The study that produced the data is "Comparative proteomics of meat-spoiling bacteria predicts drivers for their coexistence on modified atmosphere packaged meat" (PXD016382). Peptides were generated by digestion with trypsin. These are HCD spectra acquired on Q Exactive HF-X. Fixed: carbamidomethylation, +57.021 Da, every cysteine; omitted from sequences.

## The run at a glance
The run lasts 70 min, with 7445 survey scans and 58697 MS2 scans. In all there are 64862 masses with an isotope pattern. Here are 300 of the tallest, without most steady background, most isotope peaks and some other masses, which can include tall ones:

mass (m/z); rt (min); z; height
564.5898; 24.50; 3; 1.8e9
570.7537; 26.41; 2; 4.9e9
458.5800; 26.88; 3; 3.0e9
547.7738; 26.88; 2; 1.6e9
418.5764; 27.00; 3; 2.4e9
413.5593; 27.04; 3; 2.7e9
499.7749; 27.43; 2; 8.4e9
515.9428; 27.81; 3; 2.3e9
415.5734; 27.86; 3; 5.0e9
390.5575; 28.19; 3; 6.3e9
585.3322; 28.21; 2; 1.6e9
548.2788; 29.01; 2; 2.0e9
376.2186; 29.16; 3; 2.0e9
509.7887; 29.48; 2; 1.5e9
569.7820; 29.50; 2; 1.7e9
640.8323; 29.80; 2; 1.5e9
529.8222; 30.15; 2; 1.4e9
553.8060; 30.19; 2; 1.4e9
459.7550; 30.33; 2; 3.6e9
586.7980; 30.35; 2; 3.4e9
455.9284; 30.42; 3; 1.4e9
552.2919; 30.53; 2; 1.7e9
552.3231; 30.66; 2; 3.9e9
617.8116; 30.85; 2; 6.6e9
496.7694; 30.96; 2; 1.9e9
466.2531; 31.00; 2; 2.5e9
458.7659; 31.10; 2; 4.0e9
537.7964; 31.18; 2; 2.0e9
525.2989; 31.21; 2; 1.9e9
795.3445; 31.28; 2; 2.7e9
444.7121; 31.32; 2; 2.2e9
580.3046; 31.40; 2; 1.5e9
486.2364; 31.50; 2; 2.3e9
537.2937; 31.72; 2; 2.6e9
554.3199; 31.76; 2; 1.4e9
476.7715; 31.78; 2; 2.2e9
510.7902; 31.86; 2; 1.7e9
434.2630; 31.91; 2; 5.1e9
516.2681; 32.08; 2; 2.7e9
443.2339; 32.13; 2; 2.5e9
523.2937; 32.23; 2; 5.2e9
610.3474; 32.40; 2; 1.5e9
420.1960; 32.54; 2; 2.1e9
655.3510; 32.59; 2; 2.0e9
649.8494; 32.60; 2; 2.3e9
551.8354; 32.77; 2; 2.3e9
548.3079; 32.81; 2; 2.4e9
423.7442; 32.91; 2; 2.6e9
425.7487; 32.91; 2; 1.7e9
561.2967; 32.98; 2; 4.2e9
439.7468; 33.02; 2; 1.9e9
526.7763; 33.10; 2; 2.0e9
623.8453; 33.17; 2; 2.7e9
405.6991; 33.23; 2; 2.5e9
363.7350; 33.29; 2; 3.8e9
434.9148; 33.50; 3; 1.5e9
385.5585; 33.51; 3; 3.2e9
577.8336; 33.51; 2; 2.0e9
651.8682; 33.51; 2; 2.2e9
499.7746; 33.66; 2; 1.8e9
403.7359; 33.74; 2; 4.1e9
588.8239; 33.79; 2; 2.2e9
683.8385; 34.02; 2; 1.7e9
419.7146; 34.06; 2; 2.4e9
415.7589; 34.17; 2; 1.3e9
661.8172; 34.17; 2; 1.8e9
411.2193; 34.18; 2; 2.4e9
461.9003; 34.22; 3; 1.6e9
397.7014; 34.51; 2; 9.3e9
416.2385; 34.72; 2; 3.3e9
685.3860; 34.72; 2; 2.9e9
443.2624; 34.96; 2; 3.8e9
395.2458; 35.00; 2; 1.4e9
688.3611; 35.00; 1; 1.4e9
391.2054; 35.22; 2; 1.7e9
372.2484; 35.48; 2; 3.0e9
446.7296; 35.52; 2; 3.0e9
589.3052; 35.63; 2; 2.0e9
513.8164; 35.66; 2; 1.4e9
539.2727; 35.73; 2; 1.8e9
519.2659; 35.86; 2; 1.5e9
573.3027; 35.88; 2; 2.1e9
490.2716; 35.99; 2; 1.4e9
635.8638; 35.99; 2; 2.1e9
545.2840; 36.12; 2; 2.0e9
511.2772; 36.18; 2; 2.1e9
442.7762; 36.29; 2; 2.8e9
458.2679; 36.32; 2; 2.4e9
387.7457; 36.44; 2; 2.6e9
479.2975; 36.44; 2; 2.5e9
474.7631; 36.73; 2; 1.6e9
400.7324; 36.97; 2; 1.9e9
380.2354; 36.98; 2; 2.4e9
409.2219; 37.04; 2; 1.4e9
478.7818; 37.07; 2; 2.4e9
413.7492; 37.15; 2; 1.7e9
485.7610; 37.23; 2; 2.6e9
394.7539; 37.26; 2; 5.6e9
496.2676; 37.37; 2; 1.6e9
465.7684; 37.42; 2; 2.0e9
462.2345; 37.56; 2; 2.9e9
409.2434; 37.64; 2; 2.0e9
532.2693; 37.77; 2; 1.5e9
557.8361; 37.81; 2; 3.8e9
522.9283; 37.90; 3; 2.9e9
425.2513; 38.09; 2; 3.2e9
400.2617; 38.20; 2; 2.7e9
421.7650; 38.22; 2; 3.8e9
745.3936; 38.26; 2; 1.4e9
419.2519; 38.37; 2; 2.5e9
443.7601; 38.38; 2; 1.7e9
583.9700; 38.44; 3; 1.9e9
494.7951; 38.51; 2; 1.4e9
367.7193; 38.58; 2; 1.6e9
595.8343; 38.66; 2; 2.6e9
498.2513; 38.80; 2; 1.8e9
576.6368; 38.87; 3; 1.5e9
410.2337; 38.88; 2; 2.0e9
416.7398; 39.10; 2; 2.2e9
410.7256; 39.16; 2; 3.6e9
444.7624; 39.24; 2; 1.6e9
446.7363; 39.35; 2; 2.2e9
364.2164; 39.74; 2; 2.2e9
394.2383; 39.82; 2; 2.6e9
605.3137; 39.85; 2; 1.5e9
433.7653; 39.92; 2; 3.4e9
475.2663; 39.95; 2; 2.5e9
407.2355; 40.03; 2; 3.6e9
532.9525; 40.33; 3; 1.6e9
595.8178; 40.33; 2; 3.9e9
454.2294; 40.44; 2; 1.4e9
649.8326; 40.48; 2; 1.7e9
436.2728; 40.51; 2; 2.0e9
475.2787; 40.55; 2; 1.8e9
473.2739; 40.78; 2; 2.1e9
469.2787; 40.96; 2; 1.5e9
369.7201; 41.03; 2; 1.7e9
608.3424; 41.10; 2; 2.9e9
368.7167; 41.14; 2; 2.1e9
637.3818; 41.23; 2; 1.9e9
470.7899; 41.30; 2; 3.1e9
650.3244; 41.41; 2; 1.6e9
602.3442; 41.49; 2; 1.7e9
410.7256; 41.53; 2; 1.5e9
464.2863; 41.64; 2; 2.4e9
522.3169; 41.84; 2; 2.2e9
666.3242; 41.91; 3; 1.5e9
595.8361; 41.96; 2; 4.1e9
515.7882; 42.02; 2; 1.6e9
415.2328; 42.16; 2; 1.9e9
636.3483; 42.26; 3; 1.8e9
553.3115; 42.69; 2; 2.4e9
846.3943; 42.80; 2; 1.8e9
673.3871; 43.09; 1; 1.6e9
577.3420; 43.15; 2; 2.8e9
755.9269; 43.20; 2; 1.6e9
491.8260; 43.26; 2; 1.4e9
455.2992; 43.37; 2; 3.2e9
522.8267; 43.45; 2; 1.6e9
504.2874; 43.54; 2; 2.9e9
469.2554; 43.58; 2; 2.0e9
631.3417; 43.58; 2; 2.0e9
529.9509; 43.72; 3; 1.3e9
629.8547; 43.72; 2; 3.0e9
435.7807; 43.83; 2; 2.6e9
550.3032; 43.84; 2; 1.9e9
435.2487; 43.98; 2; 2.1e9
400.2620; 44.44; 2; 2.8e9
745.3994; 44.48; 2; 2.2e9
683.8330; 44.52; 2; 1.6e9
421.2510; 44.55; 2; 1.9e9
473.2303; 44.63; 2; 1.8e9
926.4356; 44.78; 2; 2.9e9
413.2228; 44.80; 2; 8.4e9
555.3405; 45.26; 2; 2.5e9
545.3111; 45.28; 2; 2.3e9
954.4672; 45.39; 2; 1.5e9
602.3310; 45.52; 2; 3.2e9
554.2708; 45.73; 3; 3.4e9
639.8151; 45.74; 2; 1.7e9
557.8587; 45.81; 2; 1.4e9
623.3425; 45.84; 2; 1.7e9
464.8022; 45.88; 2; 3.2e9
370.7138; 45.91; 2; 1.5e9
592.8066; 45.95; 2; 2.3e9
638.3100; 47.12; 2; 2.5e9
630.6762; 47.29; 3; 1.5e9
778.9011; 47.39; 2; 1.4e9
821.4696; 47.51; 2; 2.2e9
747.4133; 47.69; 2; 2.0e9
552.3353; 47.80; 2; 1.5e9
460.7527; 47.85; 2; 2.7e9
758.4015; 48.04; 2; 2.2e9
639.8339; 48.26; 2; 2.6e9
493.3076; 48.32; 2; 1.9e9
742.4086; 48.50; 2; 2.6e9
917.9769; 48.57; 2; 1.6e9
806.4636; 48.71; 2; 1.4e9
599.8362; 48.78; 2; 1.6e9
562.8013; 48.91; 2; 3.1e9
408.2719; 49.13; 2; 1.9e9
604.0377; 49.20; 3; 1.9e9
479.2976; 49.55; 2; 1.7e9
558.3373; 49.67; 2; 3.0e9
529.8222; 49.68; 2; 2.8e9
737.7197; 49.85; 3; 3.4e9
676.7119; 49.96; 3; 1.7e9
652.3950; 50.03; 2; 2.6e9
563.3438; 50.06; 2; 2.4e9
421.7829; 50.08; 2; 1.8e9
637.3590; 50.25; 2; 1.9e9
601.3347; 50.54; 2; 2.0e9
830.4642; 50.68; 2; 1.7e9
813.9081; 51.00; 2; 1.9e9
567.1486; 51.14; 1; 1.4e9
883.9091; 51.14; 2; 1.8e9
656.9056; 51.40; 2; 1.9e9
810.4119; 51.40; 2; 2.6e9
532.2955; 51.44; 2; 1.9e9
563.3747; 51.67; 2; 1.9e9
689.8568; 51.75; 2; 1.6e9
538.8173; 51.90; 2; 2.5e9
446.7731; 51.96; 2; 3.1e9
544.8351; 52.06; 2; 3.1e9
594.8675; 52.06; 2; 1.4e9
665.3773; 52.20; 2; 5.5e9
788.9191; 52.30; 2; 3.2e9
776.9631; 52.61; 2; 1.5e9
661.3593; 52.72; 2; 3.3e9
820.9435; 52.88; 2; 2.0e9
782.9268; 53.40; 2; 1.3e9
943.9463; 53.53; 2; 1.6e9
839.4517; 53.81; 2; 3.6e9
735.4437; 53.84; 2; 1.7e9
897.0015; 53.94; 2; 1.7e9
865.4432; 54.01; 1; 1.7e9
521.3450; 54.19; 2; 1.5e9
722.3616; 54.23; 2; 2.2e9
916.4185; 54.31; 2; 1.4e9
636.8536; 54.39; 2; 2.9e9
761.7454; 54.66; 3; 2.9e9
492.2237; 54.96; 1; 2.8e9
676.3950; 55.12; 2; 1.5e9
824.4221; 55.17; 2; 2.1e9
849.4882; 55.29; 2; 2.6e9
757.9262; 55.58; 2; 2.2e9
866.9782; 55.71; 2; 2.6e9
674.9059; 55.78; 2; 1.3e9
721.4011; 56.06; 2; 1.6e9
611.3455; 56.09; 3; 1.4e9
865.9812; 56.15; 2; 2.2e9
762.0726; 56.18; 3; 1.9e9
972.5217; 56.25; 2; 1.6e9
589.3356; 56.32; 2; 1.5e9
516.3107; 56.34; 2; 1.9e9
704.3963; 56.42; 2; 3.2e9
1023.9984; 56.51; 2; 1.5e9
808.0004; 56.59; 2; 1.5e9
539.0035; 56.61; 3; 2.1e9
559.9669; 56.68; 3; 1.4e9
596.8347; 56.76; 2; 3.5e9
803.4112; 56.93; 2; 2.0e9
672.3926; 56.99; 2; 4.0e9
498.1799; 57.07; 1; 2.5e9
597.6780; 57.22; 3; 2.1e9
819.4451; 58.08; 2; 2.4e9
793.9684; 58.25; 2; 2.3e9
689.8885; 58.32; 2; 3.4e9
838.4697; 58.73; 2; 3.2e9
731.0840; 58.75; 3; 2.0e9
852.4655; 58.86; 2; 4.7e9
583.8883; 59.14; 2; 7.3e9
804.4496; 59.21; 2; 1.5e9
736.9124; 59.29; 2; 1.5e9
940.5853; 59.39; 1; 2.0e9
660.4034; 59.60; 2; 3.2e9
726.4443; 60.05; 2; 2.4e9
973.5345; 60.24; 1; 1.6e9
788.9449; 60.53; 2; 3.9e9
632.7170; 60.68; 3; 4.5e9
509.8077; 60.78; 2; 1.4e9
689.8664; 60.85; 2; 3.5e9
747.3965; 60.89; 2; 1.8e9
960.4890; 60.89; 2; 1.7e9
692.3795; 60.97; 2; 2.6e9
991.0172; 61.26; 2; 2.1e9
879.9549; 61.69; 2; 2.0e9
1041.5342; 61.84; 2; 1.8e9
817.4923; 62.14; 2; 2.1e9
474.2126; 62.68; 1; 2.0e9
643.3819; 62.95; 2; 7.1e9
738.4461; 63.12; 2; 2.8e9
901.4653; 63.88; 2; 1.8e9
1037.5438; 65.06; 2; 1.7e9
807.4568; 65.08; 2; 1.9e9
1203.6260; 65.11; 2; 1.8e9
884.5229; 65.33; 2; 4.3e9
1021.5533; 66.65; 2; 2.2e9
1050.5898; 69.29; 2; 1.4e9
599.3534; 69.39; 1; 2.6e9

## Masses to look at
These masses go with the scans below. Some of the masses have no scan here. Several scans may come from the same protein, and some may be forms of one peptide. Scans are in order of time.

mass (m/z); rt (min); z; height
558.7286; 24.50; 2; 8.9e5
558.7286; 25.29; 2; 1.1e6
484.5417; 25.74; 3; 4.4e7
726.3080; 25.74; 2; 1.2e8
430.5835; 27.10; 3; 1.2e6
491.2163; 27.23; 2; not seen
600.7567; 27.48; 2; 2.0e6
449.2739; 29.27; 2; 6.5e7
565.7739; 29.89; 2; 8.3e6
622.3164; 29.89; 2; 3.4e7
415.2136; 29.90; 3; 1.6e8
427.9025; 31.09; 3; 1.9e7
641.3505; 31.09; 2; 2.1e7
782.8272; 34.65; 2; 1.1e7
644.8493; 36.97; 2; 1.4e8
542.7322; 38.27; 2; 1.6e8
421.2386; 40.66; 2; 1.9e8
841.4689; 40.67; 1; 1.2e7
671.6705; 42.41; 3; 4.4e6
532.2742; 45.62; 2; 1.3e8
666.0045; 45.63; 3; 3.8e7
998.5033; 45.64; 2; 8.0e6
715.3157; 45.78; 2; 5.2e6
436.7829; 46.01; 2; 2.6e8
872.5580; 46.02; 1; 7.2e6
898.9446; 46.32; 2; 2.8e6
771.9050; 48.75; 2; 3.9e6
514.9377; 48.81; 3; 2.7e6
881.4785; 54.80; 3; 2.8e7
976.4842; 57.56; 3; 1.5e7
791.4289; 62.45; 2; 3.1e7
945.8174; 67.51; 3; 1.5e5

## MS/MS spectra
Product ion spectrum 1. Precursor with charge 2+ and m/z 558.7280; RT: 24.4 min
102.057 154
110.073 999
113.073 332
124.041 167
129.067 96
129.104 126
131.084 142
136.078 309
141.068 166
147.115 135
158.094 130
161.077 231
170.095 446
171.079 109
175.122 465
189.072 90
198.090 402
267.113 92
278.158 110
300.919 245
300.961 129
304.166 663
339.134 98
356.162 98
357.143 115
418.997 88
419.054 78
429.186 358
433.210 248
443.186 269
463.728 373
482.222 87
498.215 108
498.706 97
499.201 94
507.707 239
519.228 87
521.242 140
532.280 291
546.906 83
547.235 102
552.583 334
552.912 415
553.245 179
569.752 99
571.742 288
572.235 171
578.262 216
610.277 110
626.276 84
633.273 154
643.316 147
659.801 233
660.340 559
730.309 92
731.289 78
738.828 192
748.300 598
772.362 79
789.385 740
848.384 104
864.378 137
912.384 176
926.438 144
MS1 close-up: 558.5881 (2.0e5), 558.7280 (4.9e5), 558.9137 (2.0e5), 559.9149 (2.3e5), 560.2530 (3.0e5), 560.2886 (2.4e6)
Possible peptides:
* GMGNM[Oxidation]QGM[Oxidation]MK	0.60
* GMGNM[Oxidation]QGMM[Oxidation]K	0.15
* GM[Oxidation]GNMQGM[Oxidation]MK	0.05
Same sequence; the site is what is uncertain.
Protein: Nucleoid-associated protein BTBSAS_60042 (yaaK, A0A1D2KFA5), if the peptide is right
Interpreted peaks (top candidate): 147.12 (y1+), 278.16 (y2+), 610.28 (y5+), 189.07 (b2+), 161.08 (a2+)

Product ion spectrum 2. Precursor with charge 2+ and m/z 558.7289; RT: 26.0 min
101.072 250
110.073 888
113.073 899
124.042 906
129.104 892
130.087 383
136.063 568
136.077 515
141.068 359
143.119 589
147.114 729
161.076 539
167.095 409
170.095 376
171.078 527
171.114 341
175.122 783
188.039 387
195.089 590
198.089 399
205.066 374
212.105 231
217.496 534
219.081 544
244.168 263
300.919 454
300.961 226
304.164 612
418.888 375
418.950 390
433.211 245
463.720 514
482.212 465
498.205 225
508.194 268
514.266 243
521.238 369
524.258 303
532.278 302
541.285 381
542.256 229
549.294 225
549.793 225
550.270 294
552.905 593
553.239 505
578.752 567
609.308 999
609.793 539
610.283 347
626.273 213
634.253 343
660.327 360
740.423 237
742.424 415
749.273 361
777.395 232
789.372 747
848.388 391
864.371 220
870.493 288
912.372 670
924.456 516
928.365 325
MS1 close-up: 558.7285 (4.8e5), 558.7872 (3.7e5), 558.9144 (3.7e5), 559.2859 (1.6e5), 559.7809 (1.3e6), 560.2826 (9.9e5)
Possible peptides:
* GM[Oxidation]GNMQGMM[Oxidation]K	0.30
* GM[Oxidation]GNMQGM[Oxidation]MK	0.30
* GMGNMQGM[Oxidation]M[Oxidation]K	0.15
Same sequence; the site is what is uncertain.
Protein: Nucleoid-associated protein BTBSAS_60042 (yaaK, A0A1D2KFA5), if the peptide is right
Interpreted peaks (top candidate): 147.11 (y1+), 482.21 (y4+), 912.37 (y8+), 205.07 (b2+), 130.09 (y1-NH3+), 198.09 (b3-CH4SO+), 101.07 (imm. Q)

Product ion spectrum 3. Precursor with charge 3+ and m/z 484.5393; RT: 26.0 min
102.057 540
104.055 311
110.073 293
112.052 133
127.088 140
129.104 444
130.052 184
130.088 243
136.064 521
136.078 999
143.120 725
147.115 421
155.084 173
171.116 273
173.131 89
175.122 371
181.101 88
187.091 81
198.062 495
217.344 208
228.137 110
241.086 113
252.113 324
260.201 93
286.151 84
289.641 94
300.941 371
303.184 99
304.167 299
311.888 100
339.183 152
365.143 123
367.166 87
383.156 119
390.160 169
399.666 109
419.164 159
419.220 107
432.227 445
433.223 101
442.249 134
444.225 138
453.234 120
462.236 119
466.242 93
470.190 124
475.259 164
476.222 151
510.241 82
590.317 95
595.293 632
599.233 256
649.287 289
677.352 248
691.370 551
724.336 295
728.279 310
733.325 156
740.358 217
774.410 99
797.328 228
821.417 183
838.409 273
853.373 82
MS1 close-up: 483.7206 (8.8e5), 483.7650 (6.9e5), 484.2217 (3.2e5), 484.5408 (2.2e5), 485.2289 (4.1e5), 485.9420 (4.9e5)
Possible peptides:
* HNMSEEEYQER	0.99
Protein: tRNA uridine(34) hydroxylase (ybfQ, A0A1D2JTH6)
Interpreted peaks: 175.12 (y1+), 304.17 (y2+), 432.23 (y3+), 595.29 (y4+), 724.34 (y5+), 853.37 (y6+), 252.11 (b2+), 383.16 (b3+), 470.19 (b4+), 599.23 (b5+), 728.28 (b6+), 365.14 (b3-H2O+), 102.06 (imm. E), 104.06 (imm. M), 110.07 (imm. H), 136.08 (imm. Y)

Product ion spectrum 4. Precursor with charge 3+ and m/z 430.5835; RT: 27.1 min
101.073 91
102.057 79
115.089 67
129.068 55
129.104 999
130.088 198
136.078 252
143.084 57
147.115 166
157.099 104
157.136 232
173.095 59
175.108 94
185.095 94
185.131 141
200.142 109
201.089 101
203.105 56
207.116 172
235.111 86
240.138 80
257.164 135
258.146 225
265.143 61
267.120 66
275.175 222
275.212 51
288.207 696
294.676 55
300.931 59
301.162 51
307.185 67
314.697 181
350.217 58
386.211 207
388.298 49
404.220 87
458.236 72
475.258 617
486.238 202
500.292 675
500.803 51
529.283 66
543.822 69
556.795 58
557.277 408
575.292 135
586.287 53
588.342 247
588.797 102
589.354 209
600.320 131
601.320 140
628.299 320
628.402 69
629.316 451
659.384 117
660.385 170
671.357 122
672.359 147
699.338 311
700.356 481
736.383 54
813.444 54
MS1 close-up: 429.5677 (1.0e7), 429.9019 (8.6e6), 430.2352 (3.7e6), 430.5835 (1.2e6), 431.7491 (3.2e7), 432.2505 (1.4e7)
Possible peptides:
* TTSPEANTVIKK isolated at M+1	0.75
Protein: Polysaccharide deacetylase (CNY62_02980, A0A291BW83), if the peptide is right
Interpreted peaks: 147.12 (y1+), 275.21 (y2+), 388.30 (y3+), 543.82 (y10++), 203.11 (b2+), 129.10 (y1-H2O+), 130.09 (y1-NH3+), 185.10 (b2-H2O+), 175.11 (a2+), 102.06 (imm. E)

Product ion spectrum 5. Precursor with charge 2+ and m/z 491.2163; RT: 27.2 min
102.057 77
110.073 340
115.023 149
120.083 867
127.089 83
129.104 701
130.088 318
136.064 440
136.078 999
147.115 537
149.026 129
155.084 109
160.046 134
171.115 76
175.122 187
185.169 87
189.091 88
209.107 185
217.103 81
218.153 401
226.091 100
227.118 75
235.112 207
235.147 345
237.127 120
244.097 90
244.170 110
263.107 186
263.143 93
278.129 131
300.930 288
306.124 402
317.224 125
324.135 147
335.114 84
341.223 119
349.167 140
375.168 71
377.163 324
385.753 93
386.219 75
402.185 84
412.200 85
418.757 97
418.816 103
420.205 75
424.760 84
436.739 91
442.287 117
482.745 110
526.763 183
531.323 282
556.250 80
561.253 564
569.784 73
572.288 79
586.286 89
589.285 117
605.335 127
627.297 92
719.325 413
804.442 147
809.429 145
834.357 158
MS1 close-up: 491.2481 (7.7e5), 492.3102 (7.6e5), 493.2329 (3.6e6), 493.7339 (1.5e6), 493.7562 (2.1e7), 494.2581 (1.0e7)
Possible peptides:
* FDGTPCER	0.65
Protein: tRNA uridine(34) hydroxylase (ybfQ, A0A1D2JTH6), if the peptide is right
Interpreted peaks: 175.12 (y1+), 561.25 (y4+), 719.33 (y6+), 834.36 (y7+), 263.11 (b2+), 235.11 (a2+), 102.06 (imm. E), 120.08 (imm. F)

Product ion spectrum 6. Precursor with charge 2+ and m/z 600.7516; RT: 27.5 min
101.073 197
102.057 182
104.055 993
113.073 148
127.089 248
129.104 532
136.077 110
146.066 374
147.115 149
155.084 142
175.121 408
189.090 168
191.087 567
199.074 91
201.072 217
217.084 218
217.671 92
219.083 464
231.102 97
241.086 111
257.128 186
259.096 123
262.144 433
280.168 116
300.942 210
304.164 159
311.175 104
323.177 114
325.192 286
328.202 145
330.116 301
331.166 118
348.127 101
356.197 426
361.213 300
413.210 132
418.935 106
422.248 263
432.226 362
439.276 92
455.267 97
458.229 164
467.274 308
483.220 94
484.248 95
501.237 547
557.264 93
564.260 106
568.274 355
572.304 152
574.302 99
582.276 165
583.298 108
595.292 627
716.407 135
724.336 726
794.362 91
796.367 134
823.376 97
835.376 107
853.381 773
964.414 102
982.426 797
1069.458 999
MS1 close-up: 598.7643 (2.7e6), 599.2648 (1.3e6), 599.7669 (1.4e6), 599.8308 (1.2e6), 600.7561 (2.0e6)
Relative to scan 3, the neutral mass is about 251.11 Da lighter. The peaks in common include that scan's y1+, y2+, y3+, y4+, y5+ and y6+. Shifted by that mass: scan 3's b4+ to 219.08 (b2+ here), b5+ to 348.13 (b3+ here).
Possible peptides:
* MSEEEYQER	0.99
Protein: tRNA uridine(34) hydroxylase (ybfQ, A0A1D2JTH6)
Interpreted peaks: 175.12 (y1+), 304.16 (y2+), 432.23 (y3+), 595.29 (y4+), 724.34 (y5+), 853.38 (y6+), 982.43 (y7+), 1069.46 (y8+), 219.08 (b2+), 348.13 (b3+), 835.38 (y6-H2O+), 964.41 (y7-H2O+), 201.07 (b2-H2O+), 330.12 (b3-H2O+), 191.09 (a2+), 189.09 (internal-SE-CO), 199.07 (internal-SE-H2O), 217.08 (internal-SE), 231.10 (internal-EE-CO), 241.09 (internal-EE-H2O), 259.10 (internal-EE), 101.07 (imm. Q), 102.06 (imm. E), 104.06 (imm. M), 136.08 (imm. Y)

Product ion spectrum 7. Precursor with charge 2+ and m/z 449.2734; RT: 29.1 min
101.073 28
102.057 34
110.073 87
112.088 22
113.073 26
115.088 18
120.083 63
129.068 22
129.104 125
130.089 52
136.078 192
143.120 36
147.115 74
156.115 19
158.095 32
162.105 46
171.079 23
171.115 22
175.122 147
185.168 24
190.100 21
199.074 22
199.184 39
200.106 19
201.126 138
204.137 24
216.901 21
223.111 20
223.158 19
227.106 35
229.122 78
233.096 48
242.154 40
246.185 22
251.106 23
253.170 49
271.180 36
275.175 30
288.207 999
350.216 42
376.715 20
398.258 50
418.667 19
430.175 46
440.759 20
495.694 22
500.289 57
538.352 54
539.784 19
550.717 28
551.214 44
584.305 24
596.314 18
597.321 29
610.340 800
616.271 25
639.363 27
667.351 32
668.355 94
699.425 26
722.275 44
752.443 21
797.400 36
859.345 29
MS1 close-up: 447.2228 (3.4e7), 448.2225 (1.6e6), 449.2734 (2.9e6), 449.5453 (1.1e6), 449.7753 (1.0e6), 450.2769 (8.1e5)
Possible peptides:
* GAIRPDIR	0.90
Protein: tRNA uridine(34) hydroxylase (ybfQ, A0A1D2JTH6)
Interpreted peaks: 175.12 (y1+), 288.21 (y2+), 500.29 (y4+), 129.07 (b2+), 242.15 (b3+), 398.26 (b4+), 610.34 (b6+), 158.10 (y1-NH3+), 271.18 (y2-NH3+), 639.36 (y5-NH3+), 101.07 (a2+), 440.76 (prec-NH3++), 201.13 (internal-DI-CO), 229.12 (internal-DI), 112.09 (imm. R-NH3)

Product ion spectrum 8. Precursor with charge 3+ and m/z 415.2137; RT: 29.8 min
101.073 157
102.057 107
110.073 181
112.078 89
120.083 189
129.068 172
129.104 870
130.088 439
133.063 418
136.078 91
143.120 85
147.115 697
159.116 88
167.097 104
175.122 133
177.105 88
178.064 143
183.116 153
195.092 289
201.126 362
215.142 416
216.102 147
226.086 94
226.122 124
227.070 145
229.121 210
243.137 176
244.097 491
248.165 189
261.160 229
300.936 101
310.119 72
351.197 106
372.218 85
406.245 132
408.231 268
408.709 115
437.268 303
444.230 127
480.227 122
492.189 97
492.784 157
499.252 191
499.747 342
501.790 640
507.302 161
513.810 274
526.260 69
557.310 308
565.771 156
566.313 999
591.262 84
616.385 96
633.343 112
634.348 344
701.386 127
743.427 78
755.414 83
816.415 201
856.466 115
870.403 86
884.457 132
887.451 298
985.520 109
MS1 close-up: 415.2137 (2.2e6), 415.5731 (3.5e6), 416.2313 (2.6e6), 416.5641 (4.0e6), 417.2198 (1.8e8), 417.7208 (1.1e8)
Possible peptides:
* IDQADGHVFNK	0.99
Protein: tRNA uridine(34) hydroxylase (ybfQ, A0A1D2JTH6)
Interpreted peaks: 147.12 (y1+), 261.16 (y2+), 408.23 (y3+), 507.30 (y4+), 701.39 (y6+), 351.20 (y6++), 816.42 (y7+), 408.71 (y7++), 887.45 (y8+), 444.23 (y8++), 565.77 (y10++), 229.12 (b2+), 129.10 (y1-H2O+), 130.09 (y1-NH3+), 499.25 (y9-H2O++), 499.75 (y9-NH3++), 201.13 (a2+), 244.10 (internal-ADG), 310.12 (internal-DGH), 101.07 (imm. Q), 110.07 (imm. H), 120.08 (imm. F)

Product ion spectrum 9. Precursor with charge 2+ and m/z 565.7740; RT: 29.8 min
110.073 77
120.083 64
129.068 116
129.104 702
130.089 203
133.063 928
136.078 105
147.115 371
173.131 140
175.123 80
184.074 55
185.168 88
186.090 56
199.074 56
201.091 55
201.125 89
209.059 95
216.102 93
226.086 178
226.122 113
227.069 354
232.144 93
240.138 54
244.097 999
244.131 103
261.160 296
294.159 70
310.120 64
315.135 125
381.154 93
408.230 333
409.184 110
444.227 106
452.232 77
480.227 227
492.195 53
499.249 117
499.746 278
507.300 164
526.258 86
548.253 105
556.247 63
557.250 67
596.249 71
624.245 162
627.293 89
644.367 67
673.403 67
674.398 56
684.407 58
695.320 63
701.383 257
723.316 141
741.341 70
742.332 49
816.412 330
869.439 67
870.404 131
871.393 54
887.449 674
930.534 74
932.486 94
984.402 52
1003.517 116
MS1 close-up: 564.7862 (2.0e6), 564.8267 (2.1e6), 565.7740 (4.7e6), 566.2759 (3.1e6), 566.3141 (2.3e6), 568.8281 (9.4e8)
Relative to scan 8, the neutral mass is about 113.09 Da lighter. The two peak together, so the shorter may have broken off the longer in the ion source. The peaks in common include that scan's y1+, y2+, y3+, y4+, y6+, y7+, y8+ and y8++.
Possible peptides:
* DQADGHVFNK	0.99
Protein: tRNA uridine(34) hydroxylase (ybfQ, A0A1D2JTH6)
Interpreted peaks: 147.12 (y1+), 261.16 (y2+), 408.23 (y3+), 507.30 (y4+), 644.37 (y5+), 701.38 (y6+), 816.41 (y7+), 887.45 (y8+), 444.23 (y8++), 244.10 (b2+), 315.14 (b3+), 624.25 (b6+), 723.32 (b7+), 129.10 (y1-H2O+), 130.09 (y1-NH3+), 244.13 (y2-NH3+), 869.44 (y8-H2O+), 499.25 (y9-H2O++), 499.75 (y9-NH3++), 226.09 (b2-H2O+), 227.07 (b2-NH3+), 216.10 (a2+), 596.25 (a6+), 695.32 (a7+), 294.16 (internal-GHV), 310.12 (internal-DGH), 110.07 (imm. H), 120.08 (imm. F)

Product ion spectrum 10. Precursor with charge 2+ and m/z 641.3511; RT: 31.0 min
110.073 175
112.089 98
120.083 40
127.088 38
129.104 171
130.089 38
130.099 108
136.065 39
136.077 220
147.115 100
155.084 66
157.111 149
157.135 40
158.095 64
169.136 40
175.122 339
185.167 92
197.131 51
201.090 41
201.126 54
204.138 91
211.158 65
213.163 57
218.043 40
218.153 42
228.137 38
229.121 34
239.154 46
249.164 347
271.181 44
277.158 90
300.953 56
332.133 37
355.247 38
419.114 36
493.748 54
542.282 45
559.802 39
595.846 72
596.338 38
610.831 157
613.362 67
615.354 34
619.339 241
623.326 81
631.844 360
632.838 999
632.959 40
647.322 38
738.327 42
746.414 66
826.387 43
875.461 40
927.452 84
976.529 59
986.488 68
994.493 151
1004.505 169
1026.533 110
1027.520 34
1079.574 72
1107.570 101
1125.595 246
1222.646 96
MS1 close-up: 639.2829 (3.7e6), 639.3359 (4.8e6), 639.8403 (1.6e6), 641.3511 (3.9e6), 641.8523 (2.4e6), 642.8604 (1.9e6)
Possible peptides:
* RVVTYCTGGIR	0.90
Protein: tRNA uridine(34) hydroxylase (ybfQ, A0A1D2JTH6)
Interpreted peaks: 175.12 (y1+), 826.39 (y7+), 927.45 (y8+), 1026.53 (y9+), 1125.60 (y10+), 355.25 (b3+), 994.49 (b9+), 1107.57 (b10+), 157.11 (y1-H2O+), 158.10 (y1-NH3+), 271.18 (y2-NH3+), 239.15 (b2-NH3+), 1079.57 (a10+), 632.84 (prec-NH3++), 228.14 (internal-GGI), 112.09 (imm. R-NH3), 136.08 (imm. Y)

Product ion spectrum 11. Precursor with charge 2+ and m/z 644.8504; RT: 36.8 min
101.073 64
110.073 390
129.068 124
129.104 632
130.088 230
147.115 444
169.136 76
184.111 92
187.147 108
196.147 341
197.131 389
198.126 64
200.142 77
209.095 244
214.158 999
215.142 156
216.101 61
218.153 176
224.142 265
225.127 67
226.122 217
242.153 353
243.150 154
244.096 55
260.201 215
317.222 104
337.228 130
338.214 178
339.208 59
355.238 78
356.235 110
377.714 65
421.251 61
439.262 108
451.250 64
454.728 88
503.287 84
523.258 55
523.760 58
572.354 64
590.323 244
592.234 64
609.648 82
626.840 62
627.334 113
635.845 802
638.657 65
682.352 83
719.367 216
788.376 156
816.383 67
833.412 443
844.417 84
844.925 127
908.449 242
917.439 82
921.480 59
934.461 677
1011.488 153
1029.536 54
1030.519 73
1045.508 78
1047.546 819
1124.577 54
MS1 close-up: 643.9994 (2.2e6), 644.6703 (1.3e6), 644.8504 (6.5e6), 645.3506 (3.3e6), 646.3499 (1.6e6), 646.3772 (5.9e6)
Possible peptides:
* QILTNESNELK	0.99
Protein: tRNA uridine(34) hydroxylase (ybfQ, A0A1D2JTH6)
Interpreted peaks: 147.12 (y1+), 260.20 (y2+), 503.29 (y4+), 590.32 (y5+), 719.37 (y6+), 833.41 (y7+), 934.46 (y8+), 1047.55 (y9+), 242.15 (b2+), 355.24 (b3+), 129.10 (y1-H2O+), 130.09 (y1-NH3+), 816.38 (y7-NH3+), 917.44 (y8-NH3+), 1029.54 (y9-H2O+), 1030.52 (y9-NH3+), 224.14 (b2-H2O+), 225.13 (b2-NH3+), 337.23 (b3-H2O+), 338.21 (b3-NH3+), 439.26 (b4-NH3+), 682.35 (b6-NH3+), 1011.49 (b9-H2O+), 1124.58 (b10-H2O+), 101.07 (a1+), 214.16 (a2+), 635.85 (prec-H2O++), 187.15 (internal-LT-CO), 197.13 (internal-LT-H2O), 215.14 (internal-LT), 216.10 (internal-TN), 244.10 (internal-NE)
Likely co-fragmented peptide: NKLDETAIHPESYDVAK (3+, m/z 644.00): 218.15 (y2+), 243.15 (b2+), 317.22 (y3+), 356.24 (b3+), 908.45 (y8+), 1045.51 (y9+)

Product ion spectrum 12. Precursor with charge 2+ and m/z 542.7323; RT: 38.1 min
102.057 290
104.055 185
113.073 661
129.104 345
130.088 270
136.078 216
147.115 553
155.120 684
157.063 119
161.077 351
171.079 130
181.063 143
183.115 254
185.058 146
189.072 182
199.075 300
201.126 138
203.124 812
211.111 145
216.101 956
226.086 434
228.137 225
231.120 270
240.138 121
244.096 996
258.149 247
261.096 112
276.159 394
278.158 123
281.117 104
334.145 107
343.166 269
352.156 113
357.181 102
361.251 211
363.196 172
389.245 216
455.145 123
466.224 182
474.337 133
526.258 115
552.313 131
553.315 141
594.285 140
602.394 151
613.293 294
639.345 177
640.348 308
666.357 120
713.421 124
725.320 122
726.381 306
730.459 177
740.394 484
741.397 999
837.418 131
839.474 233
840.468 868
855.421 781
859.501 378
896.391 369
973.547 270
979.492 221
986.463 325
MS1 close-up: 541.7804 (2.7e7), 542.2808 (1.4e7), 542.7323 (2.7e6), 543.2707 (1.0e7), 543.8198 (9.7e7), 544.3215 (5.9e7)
Possible peptides:
* GMGNMQGMMK	0.90
Protein: Nucleoid-associated protein BTBSAS_60042 (yaaK, A0A1D2KFA5)
Interpreted peaks: 147.12 (y1+), 278.16 (y2+), 466.22 (y4+), 594.29 (y5+), 725.32 (y6+), 896.39 (y8+), 189.07 (b2+), 129.10 (y1-H2O+), 130.09 (y1-NH3+), 161.08 (a2+), 104.06 (imm. M)
Likely co-fragmented peptide: VMELSYSEK (2+, m/z 543.27): 231.12 (b2+), 276.16 (y2+), 363.20 (y3+), 526.26 (y4+), 613.29 (y5+), 726.38 (y6+), 855.42 (y7+), 986.46 (y8+)

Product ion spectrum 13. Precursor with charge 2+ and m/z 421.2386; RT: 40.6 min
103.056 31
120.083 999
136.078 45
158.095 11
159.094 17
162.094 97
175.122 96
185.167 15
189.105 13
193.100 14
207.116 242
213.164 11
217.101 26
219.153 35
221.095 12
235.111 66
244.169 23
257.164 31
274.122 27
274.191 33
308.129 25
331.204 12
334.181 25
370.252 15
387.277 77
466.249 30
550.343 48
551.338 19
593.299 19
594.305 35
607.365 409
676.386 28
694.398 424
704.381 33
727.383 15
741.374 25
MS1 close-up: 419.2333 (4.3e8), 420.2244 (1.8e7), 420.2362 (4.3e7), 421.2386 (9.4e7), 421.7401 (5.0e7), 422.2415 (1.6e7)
Possible peptides:
* FSGYLVR	0.99
Protein: tRNA uridine(34) hydroxylase (ybfQ, A0A1D2JTH6)
Interpreted peaks: 175.12 (y1+), 274.19 (y2+), 387.28 (y3+), 550.34 (y4+), 607.37 (y5+), 694.40 (y6+), 235.11 (b2+), 158.10 (y1-NH3+), 257.16 (y2-NH3+), 370.25 (y3-NH3+), 676.39 (y6-H2O+), 217.10 (b2-H2O+), 274.12 (b3-H2O+), 207.12 (a2+), 185.17 (internal-LV-CO), 193.10 (internal-GY-CO), 213.16 (internal-LV), 221.10 (internal-GY), 308.13 (internal-SGY), 334.18 (internal-GYL), 120.08 (imm. F), 136.08 (imm. Y)

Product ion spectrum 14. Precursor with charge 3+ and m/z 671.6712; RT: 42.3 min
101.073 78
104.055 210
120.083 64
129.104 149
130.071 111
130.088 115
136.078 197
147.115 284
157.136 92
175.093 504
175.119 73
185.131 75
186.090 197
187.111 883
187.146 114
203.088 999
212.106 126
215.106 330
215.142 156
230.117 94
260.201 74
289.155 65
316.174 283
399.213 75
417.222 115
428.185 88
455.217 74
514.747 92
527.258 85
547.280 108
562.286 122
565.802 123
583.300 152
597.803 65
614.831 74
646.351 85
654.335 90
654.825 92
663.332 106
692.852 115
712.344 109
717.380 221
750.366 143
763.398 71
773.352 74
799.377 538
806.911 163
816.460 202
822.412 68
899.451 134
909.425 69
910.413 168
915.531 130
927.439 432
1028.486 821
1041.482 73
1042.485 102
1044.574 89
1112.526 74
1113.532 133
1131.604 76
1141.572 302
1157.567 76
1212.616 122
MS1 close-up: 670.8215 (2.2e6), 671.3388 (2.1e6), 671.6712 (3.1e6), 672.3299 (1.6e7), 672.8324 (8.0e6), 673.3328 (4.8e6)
Possible peptides:
* DVGQLDGGIATYGKDEM[Oxidation]VK isolated at M+1	0.90
Protein: tRNA uridine(34) hydroxylase (ybfQ, A0A1D2JTH6)
Interpreted peaks: 147.12 (y1+), 822.41 (y7+), 1157.57 (y10+), 692.85 (y13++), 750.37 (y14++), 806.91 (y15++), 899.45 (y17++), 215.11 (b2+), 129.10 (y1-H2O+), 130.09 (y1-NH3+), 187.11 (a2+), 101.07 (imm. Q), 104.06 (imm. M), 136.08 (imm. Y)

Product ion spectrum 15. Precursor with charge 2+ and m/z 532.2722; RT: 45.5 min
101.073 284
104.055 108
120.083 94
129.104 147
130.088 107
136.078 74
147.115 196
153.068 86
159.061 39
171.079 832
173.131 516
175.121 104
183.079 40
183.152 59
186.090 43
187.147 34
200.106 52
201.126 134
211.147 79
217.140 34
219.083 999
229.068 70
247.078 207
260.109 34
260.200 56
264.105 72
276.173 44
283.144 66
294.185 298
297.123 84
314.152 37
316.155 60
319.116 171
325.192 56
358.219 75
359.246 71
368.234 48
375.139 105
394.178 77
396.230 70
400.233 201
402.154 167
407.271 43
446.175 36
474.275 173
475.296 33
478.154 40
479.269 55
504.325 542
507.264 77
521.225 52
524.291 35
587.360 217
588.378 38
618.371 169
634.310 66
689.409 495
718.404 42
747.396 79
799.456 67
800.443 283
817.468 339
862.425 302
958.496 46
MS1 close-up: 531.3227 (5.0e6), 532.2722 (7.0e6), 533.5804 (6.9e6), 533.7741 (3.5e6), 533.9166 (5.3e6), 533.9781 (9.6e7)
Possible peptides:
* DMQANPLFK	0.99
Protein: tRNA uridine(34) hydroxylase (ybfQ, A0A1D2JTH6)
Interpreted peaks: 147.12 (y1+), 294.19 (y2+), 407.27 (y3+), 504.33 (y4+), 618.37 (y5+), 689.41 (y6+), 817.47 (y7+), 247.08 (b2+), 375.14 (b3+), 446.18 (b4+), 129.10 (y1-H2O+), 130.09 (y1-NH3+), 276.17 (y2-H2O+), 800.44 (y7-NH3+), 229.07 (b2-H2O+), 219.08 (a2+), 183.15 (internal-PL-CO), 186.09 (internal-AN), 200.11 (internal-QA), 211.15 (internal-PL), 260.11 (internal-MQ), 283.14 (internal-ANP), 314.15 (internal-QAN), 325.19 (internal-NPL), 358.22 (internal-PLF), 396.23 (internal-ANPL), 101.07 (imm. Q), 104.06 (imm. M), 120.08 (imm. F)

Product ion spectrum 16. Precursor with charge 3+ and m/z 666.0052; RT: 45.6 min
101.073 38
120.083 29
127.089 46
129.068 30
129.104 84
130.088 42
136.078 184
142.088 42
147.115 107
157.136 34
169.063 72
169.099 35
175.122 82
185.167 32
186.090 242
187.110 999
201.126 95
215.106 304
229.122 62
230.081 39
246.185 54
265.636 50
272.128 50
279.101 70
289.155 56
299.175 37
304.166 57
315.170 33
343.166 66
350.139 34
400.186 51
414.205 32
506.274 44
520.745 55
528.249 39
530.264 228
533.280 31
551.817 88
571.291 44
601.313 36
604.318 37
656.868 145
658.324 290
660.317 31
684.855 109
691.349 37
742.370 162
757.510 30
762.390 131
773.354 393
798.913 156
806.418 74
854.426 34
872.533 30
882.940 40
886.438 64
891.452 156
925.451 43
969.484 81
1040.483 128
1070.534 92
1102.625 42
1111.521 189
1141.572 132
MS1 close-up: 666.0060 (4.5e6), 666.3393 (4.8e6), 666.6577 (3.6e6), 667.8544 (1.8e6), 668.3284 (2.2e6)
Possible peptides:
* DVGQLDGGIATYGKDEMVK	0.99
Protein: tRNA uridine(34) hydroxylase (ybfQ, A0A1D2JTH6)
Interpreted peaks: 147.12 (y1+), 246.19 (y2+), 506.27 (y4+), 806.42 (y7+), 969.48 (y8+), 1070.53 (y9+), 1141.57 (y10+), 571.29 (y10++), 684.86 (y13++), 742.37 (y14++), 798.91 (y15++), 891.45 (y17++), 215.11 (b2+), 272.13 (b3+), 400.19 (b4+), 925.45 (b18++), 129.10 (y1-H2O+), 130.09 (y1-NH3+), 854.43 (y16-NH3++), 882.94 (y17-NH3++), 187.11 (a2+), 186.09 (internal-GQ), 201.13 (internal-LD-CO), 229.12 (internal-LD), 230.08 (internal-DGG), 299.18 (internal-GQL), 343.17 (internal-LDGG), 414.21 (internal-GQLD), 101.07 (imm. Q), 136.08 (imm. Y)
Likely co-fragmented peptide: KGFAEASAYDAIDGAPEER (3+, m/z 666.32): 175.12 (y1+), 304.17 (y2+), 530.26 (y4+), 533.28 (b5+), 604.32 (b6+), 658.32 (y6+), 691.35 (b7+), 762.39 (b8+), 773.35 (y7+), 886.44 (y8+), 1040.48 (b10+), 1111.52 (b11+)

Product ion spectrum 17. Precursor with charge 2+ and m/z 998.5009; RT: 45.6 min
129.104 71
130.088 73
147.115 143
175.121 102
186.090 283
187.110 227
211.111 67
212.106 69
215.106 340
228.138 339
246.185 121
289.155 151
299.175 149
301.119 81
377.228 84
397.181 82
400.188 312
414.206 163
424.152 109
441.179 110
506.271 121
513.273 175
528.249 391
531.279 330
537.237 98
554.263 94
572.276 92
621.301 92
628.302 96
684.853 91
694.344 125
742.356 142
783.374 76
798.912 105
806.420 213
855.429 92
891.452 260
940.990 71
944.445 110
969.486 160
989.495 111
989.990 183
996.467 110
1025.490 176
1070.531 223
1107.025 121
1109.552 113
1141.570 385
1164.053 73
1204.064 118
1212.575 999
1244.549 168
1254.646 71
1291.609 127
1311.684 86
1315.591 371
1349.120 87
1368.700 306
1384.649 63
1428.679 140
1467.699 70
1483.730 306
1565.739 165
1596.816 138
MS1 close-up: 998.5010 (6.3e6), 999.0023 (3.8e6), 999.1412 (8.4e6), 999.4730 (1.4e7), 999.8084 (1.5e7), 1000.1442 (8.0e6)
Same neutral mass as scan 16, at another charge and at about the same time. Shared peaks include that scan's y4+, y7+, y8+, y9+, y10+, y13++, y15++ and y17++.
Possible peptides:
* DVGQLDGGIATYGKDEMVK	0.99
Protein: tRNA uridine(34) hydroxylase (ybfQ, A0A1D2JTH6)
Interpreted peaks: 147.12 (y1+), 246.19 (y2+), 377.23 (y3+), 506.27 (y4+), 621.30 (y5+), 806.42 (y7+), 969.49 (y8+), 1070.53 (y9+), 1141.57 (y10+), 1254.65 (y11+), 1311.68 (y12+), 1368.70 (y13+), 684.85 (y13++), 1483.73 (y14+), 1596.82 (y15+), 798.91 (y15++), 891.45 (y17++), 940.99 (y18++), 215.11 (b2+), 400.19 (b4+), 513.27 (b5+), 628.30 (b6+), 855.43 (b9+), 129.10 (y1-H2O+), 130.09 (y1-NH3+), 187.11 (a2+), 989.50 (prec-H2O++), 989.99 (prec-NH3++), 186.09 (internal-GQ), 228.14 (internal-GGI), 299.18 (internal-GQL), 414.21 (internal-GQLD)

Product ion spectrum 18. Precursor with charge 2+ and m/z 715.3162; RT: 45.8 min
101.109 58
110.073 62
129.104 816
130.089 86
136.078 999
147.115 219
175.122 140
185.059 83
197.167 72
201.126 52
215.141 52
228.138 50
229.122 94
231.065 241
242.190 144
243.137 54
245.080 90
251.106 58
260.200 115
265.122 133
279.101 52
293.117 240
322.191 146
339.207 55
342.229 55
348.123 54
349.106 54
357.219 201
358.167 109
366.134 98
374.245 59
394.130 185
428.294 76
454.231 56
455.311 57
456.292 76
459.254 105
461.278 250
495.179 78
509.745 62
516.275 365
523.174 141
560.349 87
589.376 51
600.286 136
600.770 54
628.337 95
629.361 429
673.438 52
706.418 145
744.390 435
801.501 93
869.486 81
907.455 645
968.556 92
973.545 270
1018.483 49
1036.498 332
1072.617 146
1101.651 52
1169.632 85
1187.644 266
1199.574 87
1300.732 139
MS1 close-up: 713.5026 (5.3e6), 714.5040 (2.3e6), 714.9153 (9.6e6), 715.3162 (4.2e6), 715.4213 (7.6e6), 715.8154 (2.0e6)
Possible peptides:
* N[Deamidated]DYEYDLGHFR	0.98
Protein: tRNA uridine(34) hydroxylase (ybfQ, A0A1D2JTH6)
Interpreted peaks: 175.12 (y1+), 322.19 (y2+), 459.25 (y3+), 516.28 (y4+), 629.36 (y5+), 744.39 (y6+), 907.46 (y7+), 454.23 (y7++), 1036.50 (y8+), 1199.57 (y9+), 600.29 (y9++), 231.07 (b2+), 394.13 (b3+), 523.17 (b4+), 1018.48 (y8-H2O+), 509.75 (y8-H2O++), 366.13 (a3+), 495.18 (a4+), 201.13 (internal-DL-CO), 229.12 (internal-DL), 251.11 (internal-DY-CO), 265.12 (internal-YE-CO), 279.10 (internal-DY), 293.12 (internal-YE), 110.07 (imm. H), 136.08 (imm. Y)

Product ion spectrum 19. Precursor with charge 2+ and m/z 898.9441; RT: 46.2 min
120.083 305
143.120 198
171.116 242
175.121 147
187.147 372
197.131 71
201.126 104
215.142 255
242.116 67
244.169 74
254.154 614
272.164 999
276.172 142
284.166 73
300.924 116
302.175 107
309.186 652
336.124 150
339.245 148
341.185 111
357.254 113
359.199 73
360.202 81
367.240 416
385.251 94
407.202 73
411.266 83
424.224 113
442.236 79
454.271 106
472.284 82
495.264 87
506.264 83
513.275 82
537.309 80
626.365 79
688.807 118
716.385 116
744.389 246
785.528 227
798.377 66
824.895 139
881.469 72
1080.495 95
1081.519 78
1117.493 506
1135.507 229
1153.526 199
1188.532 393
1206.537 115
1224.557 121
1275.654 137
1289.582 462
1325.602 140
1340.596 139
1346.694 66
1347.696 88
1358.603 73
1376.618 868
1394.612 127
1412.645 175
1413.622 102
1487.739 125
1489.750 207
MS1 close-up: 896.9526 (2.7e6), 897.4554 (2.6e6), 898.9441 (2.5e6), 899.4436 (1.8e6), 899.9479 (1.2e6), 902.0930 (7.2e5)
Possible peptides: no confident match

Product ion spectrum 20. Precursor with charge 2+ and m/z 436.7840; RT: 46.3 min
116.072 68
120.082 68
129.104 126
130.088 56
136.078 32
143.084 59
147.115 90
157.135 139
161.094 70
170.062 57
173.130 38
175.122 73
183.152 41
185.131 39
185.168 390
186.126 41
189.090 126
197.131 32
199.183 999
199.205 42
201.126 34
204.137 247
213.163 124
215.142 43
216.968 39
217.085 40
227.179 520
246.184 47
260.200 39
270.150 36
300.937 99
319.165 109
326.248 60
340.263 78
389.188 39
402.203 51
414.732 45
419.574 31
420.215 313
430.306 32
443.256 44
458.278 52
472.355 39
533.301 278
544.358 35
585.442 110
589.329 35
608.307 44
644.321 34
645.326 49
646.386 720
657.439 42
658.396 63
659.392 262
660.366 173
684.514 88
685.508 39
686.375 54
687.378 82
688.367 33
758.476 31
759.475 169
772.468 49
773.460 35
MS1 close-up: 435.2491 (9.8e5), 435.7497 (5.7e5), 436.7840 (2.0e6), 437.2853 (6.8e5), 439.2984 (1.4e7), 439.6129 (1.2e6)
Possible peptides:
* LLLITDGK	0.99
Protein: tRNA uridine(34) hydroxylase (ybfQ, A0A1D2JTH6)
Interpreted peaks: 147.12 (y1+), 204.14 (y2+), 319.17 (y3+), 420.22 (y4+), 533.30 (y5+), 646.39 (y6+), 759.48 (y7+), 227.18 (b2+), 340.26 (b3+), 129.10 (y1-H2O+), 130.09 (y1-NH3+), 186.13 (y2-H2O+), 402.20 (y4-H2O+), 199.18 (a2+), 189.09 (internal-TD-CO), 197.13 (internal-IT-H2O), 215.14 (internal-IT), 217.09 (internal-TD), 443.26 (internal-LITD)

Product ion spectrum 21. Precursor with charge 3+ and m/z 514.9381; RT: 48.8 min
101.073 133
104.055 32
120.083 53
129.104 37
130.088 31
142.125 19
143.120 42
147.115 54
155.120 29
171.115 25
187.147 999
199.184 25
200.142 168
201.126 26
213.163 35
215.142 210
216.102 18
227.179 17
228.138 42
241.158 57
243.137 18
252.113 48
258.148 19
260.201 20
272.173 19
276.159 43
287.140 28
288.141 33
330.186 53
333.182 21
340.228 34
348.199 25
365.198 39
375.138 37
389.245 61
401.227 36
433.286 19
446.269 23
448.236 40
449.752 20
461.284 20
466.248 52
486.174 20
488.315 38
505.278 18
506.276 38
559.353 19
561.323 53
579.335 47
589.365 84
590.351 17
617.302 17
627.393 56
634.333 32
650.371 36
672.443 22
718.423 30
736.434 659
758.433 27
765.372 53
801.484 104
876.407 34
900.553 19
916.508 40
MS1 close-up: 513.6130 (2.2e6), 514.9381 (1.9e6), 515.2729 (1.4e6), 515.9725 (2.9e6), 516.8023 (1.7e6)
Possible peptides:
* NHLTLAQMQDMIK	0.90
Protein: Polysaccharide deacetylase (CNY62_02980, A0A291BW83)
Interpreted peaks: 147.12 (y1+), 260.20 (y2+), 506.28 (y4+), 634.33 (y5+), 765.37 (y6+), 252.11 (b2+), 365.20 (b3+), 466.25 (b4+), 579.34 (b5+), 650.37 (b6+), 129.10 (y1-H2O+), 130.09 (y1-NH3+), 617.30 (y5-NH3+), 876.41 (y7-NH3+), 448.24 (b4-H2O+), 561.32 (b5-H2O+), 101.07 (imm. Q), 104.06 (imm. M)

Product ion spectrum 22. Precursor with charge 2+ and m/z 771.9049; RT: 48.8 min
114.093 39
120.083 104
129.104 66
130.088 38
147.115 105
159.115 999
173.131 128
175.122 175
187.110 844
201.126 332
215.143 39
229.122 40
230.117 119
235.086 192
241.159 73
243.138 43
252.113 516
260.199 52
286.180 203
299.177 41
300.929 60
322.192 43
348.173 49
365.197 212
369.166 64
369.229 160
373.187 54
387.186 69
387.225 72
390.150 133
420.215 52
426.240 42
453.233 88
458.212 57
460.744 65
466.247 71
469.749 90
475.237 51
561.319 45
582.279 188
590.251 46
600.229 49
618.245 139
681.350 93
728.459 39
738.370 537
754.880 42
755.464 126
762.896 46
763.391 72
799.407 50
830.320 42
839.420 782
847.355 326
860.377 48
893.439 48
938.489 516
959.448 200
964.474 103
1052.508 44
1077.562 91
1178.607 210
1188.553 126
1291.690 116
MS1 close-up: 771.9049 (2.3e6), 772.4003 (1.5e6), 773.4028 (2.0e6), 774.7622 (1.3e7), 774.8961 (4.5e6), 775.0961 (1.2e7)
The same neutral mass as scan 21, in a different charge state and at about the same time. Recurring here: scan 21's b2+, b3+, b4+, y1+ and y2+.
Possible peptides:
* NHLTLAQMQDMIK	0.99
Protein: Polysaccharide deacetylase (CNY62_02980, A0A291BW83)
Interpreted peaks: 147.12 (y1+), 260.20 (y2+), 893.44 (y7+), 964.47 (y8+), 1077.56 (y9+), 1178.61 (y10+), 1291.69 (y11+), 252.11 (b2+), 365.20 (b3+), 466.25 (b4+), 129.10 (y1-H2O+), 130.09 (y1-NH3+), 235.09 (b2-NH3+), 348.17 (b3-NH3+), 561.32 (b5-H2O+), 762.90 (prec-H2O++), 763.39 (prec-NH3++), 286.18 (internal-TLA)

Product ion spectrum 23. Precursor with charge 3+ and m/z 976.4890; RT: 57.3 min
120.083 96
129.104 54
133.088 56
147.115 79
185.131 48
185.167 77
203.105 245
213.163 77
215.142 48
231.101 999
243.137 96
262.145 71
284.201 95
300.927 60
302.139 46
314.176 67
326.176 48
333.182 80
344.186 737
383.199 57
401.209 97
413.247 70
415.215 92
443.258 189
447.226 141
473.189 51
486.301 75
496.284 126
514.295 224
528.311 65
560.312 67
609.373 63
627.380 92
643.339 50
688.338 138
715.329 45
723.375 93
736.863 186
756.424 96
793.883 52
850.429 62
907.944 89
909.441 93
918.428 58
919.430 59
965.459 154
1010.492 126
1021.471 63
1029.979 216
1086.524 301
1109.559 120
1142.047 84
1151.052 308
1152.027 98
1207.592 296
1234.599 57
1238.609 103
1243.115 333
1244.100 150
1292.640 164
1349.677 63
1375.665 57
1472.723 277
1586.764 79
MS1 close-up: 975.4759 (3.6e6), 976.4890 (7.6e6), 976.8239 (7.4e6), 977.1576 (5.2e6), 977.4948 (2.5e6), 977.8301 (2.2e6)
Possible peptides:
* TEIVALELEDDINPHEVTGEYLNADK	0.99
Protein: tRNA uridine(34) hydroxylase (ybfQ, A0A1D2JTH6)
Interpreted peaks: 147.12 (y1+), 262.15 (y2+), 333.18 (y3+), 447.23 (y4+), 560.31 (y5+), 723.38 (y6+), 909.44 (y8+), 1010.49 (y9+), 1109.56 (y10+), 1238.61 (y11+), 1375.67 (y12+), 688.34 (y12++), 1472.72 (y13+), 736.86 (y13++), 1586.76 (y14+), 793.88 (y14++), 850.43 (y15++), 907.94 (y16++), 965.46 (y17++), 1029.98 (y18++), 1086.52 (y19++), 1151.05 (y20++), 1207.59 (y21++), 1243.12 (y22++), 1292.64 (y23++), 231.10 (b2+), 344.19 (b3+), 443.26 (b4+), 514.30 (b5+), 627.38 (b6+), 756.42 (b7+), 129.10 (y1-H2O+), 1021.47 (y18-NH3++), 1142.05 (y20-H2O++), 1234.60 (y22-NH3++), 326.18 (b3-H2O+), 496.28 (b5-H2O+), 609.37 (b6-H2O+), 203.11 (a2+), 486.30 (a5+), 185.13 (internal-AL), 185.17 (internal-IV-CO), 213.16 (internal-IV), 215.14 (internal-EI-CO), 243.14 (internal-EI), 284.20 (internal-IVA), 314.18 (internal-ALE), 413.25 (internal-EIVA)

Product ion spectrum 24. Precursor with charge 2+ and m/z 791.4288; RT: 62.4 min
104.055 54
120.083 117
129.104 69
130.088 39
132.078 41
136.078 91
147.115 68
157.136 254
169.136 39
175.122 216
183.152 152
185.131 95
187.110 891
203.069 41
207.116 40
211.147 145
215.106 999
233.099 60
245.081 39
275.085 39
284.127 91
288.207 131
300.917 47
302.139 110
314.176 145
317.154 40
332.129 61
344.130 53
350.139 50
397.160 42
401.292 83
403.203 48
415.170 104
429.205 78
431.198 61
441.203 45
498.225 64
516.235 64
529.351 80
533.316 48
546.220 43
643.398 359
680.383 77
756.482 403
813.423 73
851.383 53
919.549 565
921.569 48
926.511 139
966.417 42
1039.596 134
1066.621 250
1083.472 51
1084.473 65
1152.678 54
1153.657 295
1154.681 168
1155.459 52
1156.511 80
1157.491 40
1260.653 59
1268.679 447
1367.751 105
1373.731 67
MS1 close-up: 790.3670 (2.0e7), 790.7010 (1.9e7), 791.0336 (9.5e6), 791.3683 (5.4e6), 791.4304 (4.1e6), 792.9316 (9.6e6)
Possible peptides: no reliable match

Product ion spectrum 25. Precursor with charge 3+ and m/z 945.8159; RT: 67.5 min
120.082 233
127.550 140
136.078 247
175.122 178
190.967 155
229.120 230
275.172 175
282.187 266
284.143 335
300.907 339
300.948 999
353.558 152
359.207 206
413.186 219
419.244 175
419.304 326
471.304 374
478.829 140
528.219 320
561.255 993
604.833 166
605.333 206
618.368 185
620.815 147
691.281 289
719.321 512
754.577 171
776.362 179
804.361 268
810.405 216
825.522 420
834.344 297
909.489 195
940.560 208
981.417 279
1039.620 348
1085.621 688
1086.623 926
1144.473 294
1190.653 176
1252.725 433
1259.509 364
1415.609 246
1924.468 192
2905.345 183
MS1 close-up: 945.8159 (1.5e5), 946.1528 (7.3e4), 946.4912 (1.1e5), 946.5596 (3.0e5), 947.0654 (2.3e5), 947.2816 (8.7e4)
Possible peptides:
* ISVPINQVEEVIVGVDYFDGTPCER	0.90
Protein: tRNA uridine(34) hydroxylase (ybfQ, A0A1D2JTH6)
Interpreted peaks: 175.12 (y1+), 561.26 (y4+), 719.32 (y6+), 834.34 (y7+), 981.42 (y8+), 1144.47 (y9+), 1259.51 (y10+), 1415.61 (y12+), 282.19 (b3-H2O+), 1190.65 (b11-H2O+), 120.08 (imm. F), 136.08 (imm. Y)

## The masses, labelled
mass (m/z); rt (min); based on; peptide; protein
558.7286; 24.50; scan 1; GMGNM[Oxidation]QGM[Oxidation]MK (uncertain); yaaK, if the peptide is right
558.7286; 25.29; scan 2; GM[Oxidation]GNMQGMM[Oxidation]K (only a guess); yaaK, if the peptide is right
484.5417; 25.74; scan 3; HNMSEEEYQER; ybfQ
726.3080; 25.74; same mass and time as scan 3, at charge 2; HNMSEEEYQER; ybfQ
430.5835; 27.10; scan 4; TTSPEANTVIKK isolated at M+1 (uncertain); Polysaccharide deacetylase (A0A291BW83), if the peptide is right
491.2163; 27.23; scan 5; FDGTPCER (uncertain); ybfQ, if the peptide is right
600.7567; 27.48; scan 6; MSEEEYQER; ybfQ
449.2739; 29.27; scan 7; GAIRPDIR; ybfQ
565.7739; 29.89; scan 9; DQADGHVFNK; ybfQ
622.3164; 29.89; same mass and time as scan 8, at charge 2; IDQADGHVFNK; ybfQ
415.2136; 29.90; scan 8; IDQADGHVFNK; ybfQ
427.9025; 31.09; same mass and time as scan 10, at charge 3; RVVTYCTGGIR; ybfQ
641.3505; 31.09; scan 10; RVVTYCTGGIR; ybfQ
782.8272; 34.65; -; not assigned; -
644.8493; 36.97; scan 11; QILTNESNELK; ybfQ
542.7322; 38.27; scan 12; GMGNMQGMMK; yaaK
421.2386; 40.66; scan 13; FSGYLVR; ybfQ
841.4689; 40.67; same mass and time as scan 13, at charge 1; FSGYLVR; ybfQ
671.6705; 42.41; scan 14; DVGQLDGGIATYGKDEM[Oxidation]VK isolated at M+1; ybfQ
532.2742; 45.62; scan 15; DMQANPLFK; ybfQ
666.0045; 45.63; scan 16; DVGQLDGGIATYGKDEMVK; ybfQ
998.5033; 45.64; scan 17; DVGQLDGGIATYGKDEMVK; ybfQ
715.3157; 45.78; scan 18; N[Deamidated]DYEYDLGHFR; ybfQ
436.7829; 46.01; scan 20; LLLITDGK; ybfQ
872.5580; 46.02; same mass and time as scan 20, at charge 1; LLLITDGK; ybfQ
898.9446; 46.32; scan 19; not assigned; -
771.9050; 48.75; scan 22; NHLTLAQMQDMIK; Polysaccharide deacetylase (A0A291BW83)
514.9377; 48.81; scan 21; NHLTLAQMQDMIK; Polysaccharide deacetylase (A0A291BW83)
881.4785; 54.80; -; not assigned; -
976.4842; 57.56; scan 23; TEIVALELEDDINPHEVTGEYLNADK; ybfQ
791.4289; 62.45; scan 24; not assigned; -
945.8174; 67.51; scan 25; ISVPINQVEEVIVGVDYFDGTPCER; ybfQ

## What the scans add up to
- Scans 3, 6, 7, 8, 9, 10, 11, 13, 14, 15, 16, 17, 18, 20, 23 and 25: 14 peptides of tRNA uridine(34) hydroxylase (ybfQ, A0A1D2JTH6). These scans cover residues 66-74, 80-90, 97-122, 139-157, 177-187, 191-197, 202-220, 235-259, 271-281 and 302-320 of its 320 residues. Scan 5 may belong here too.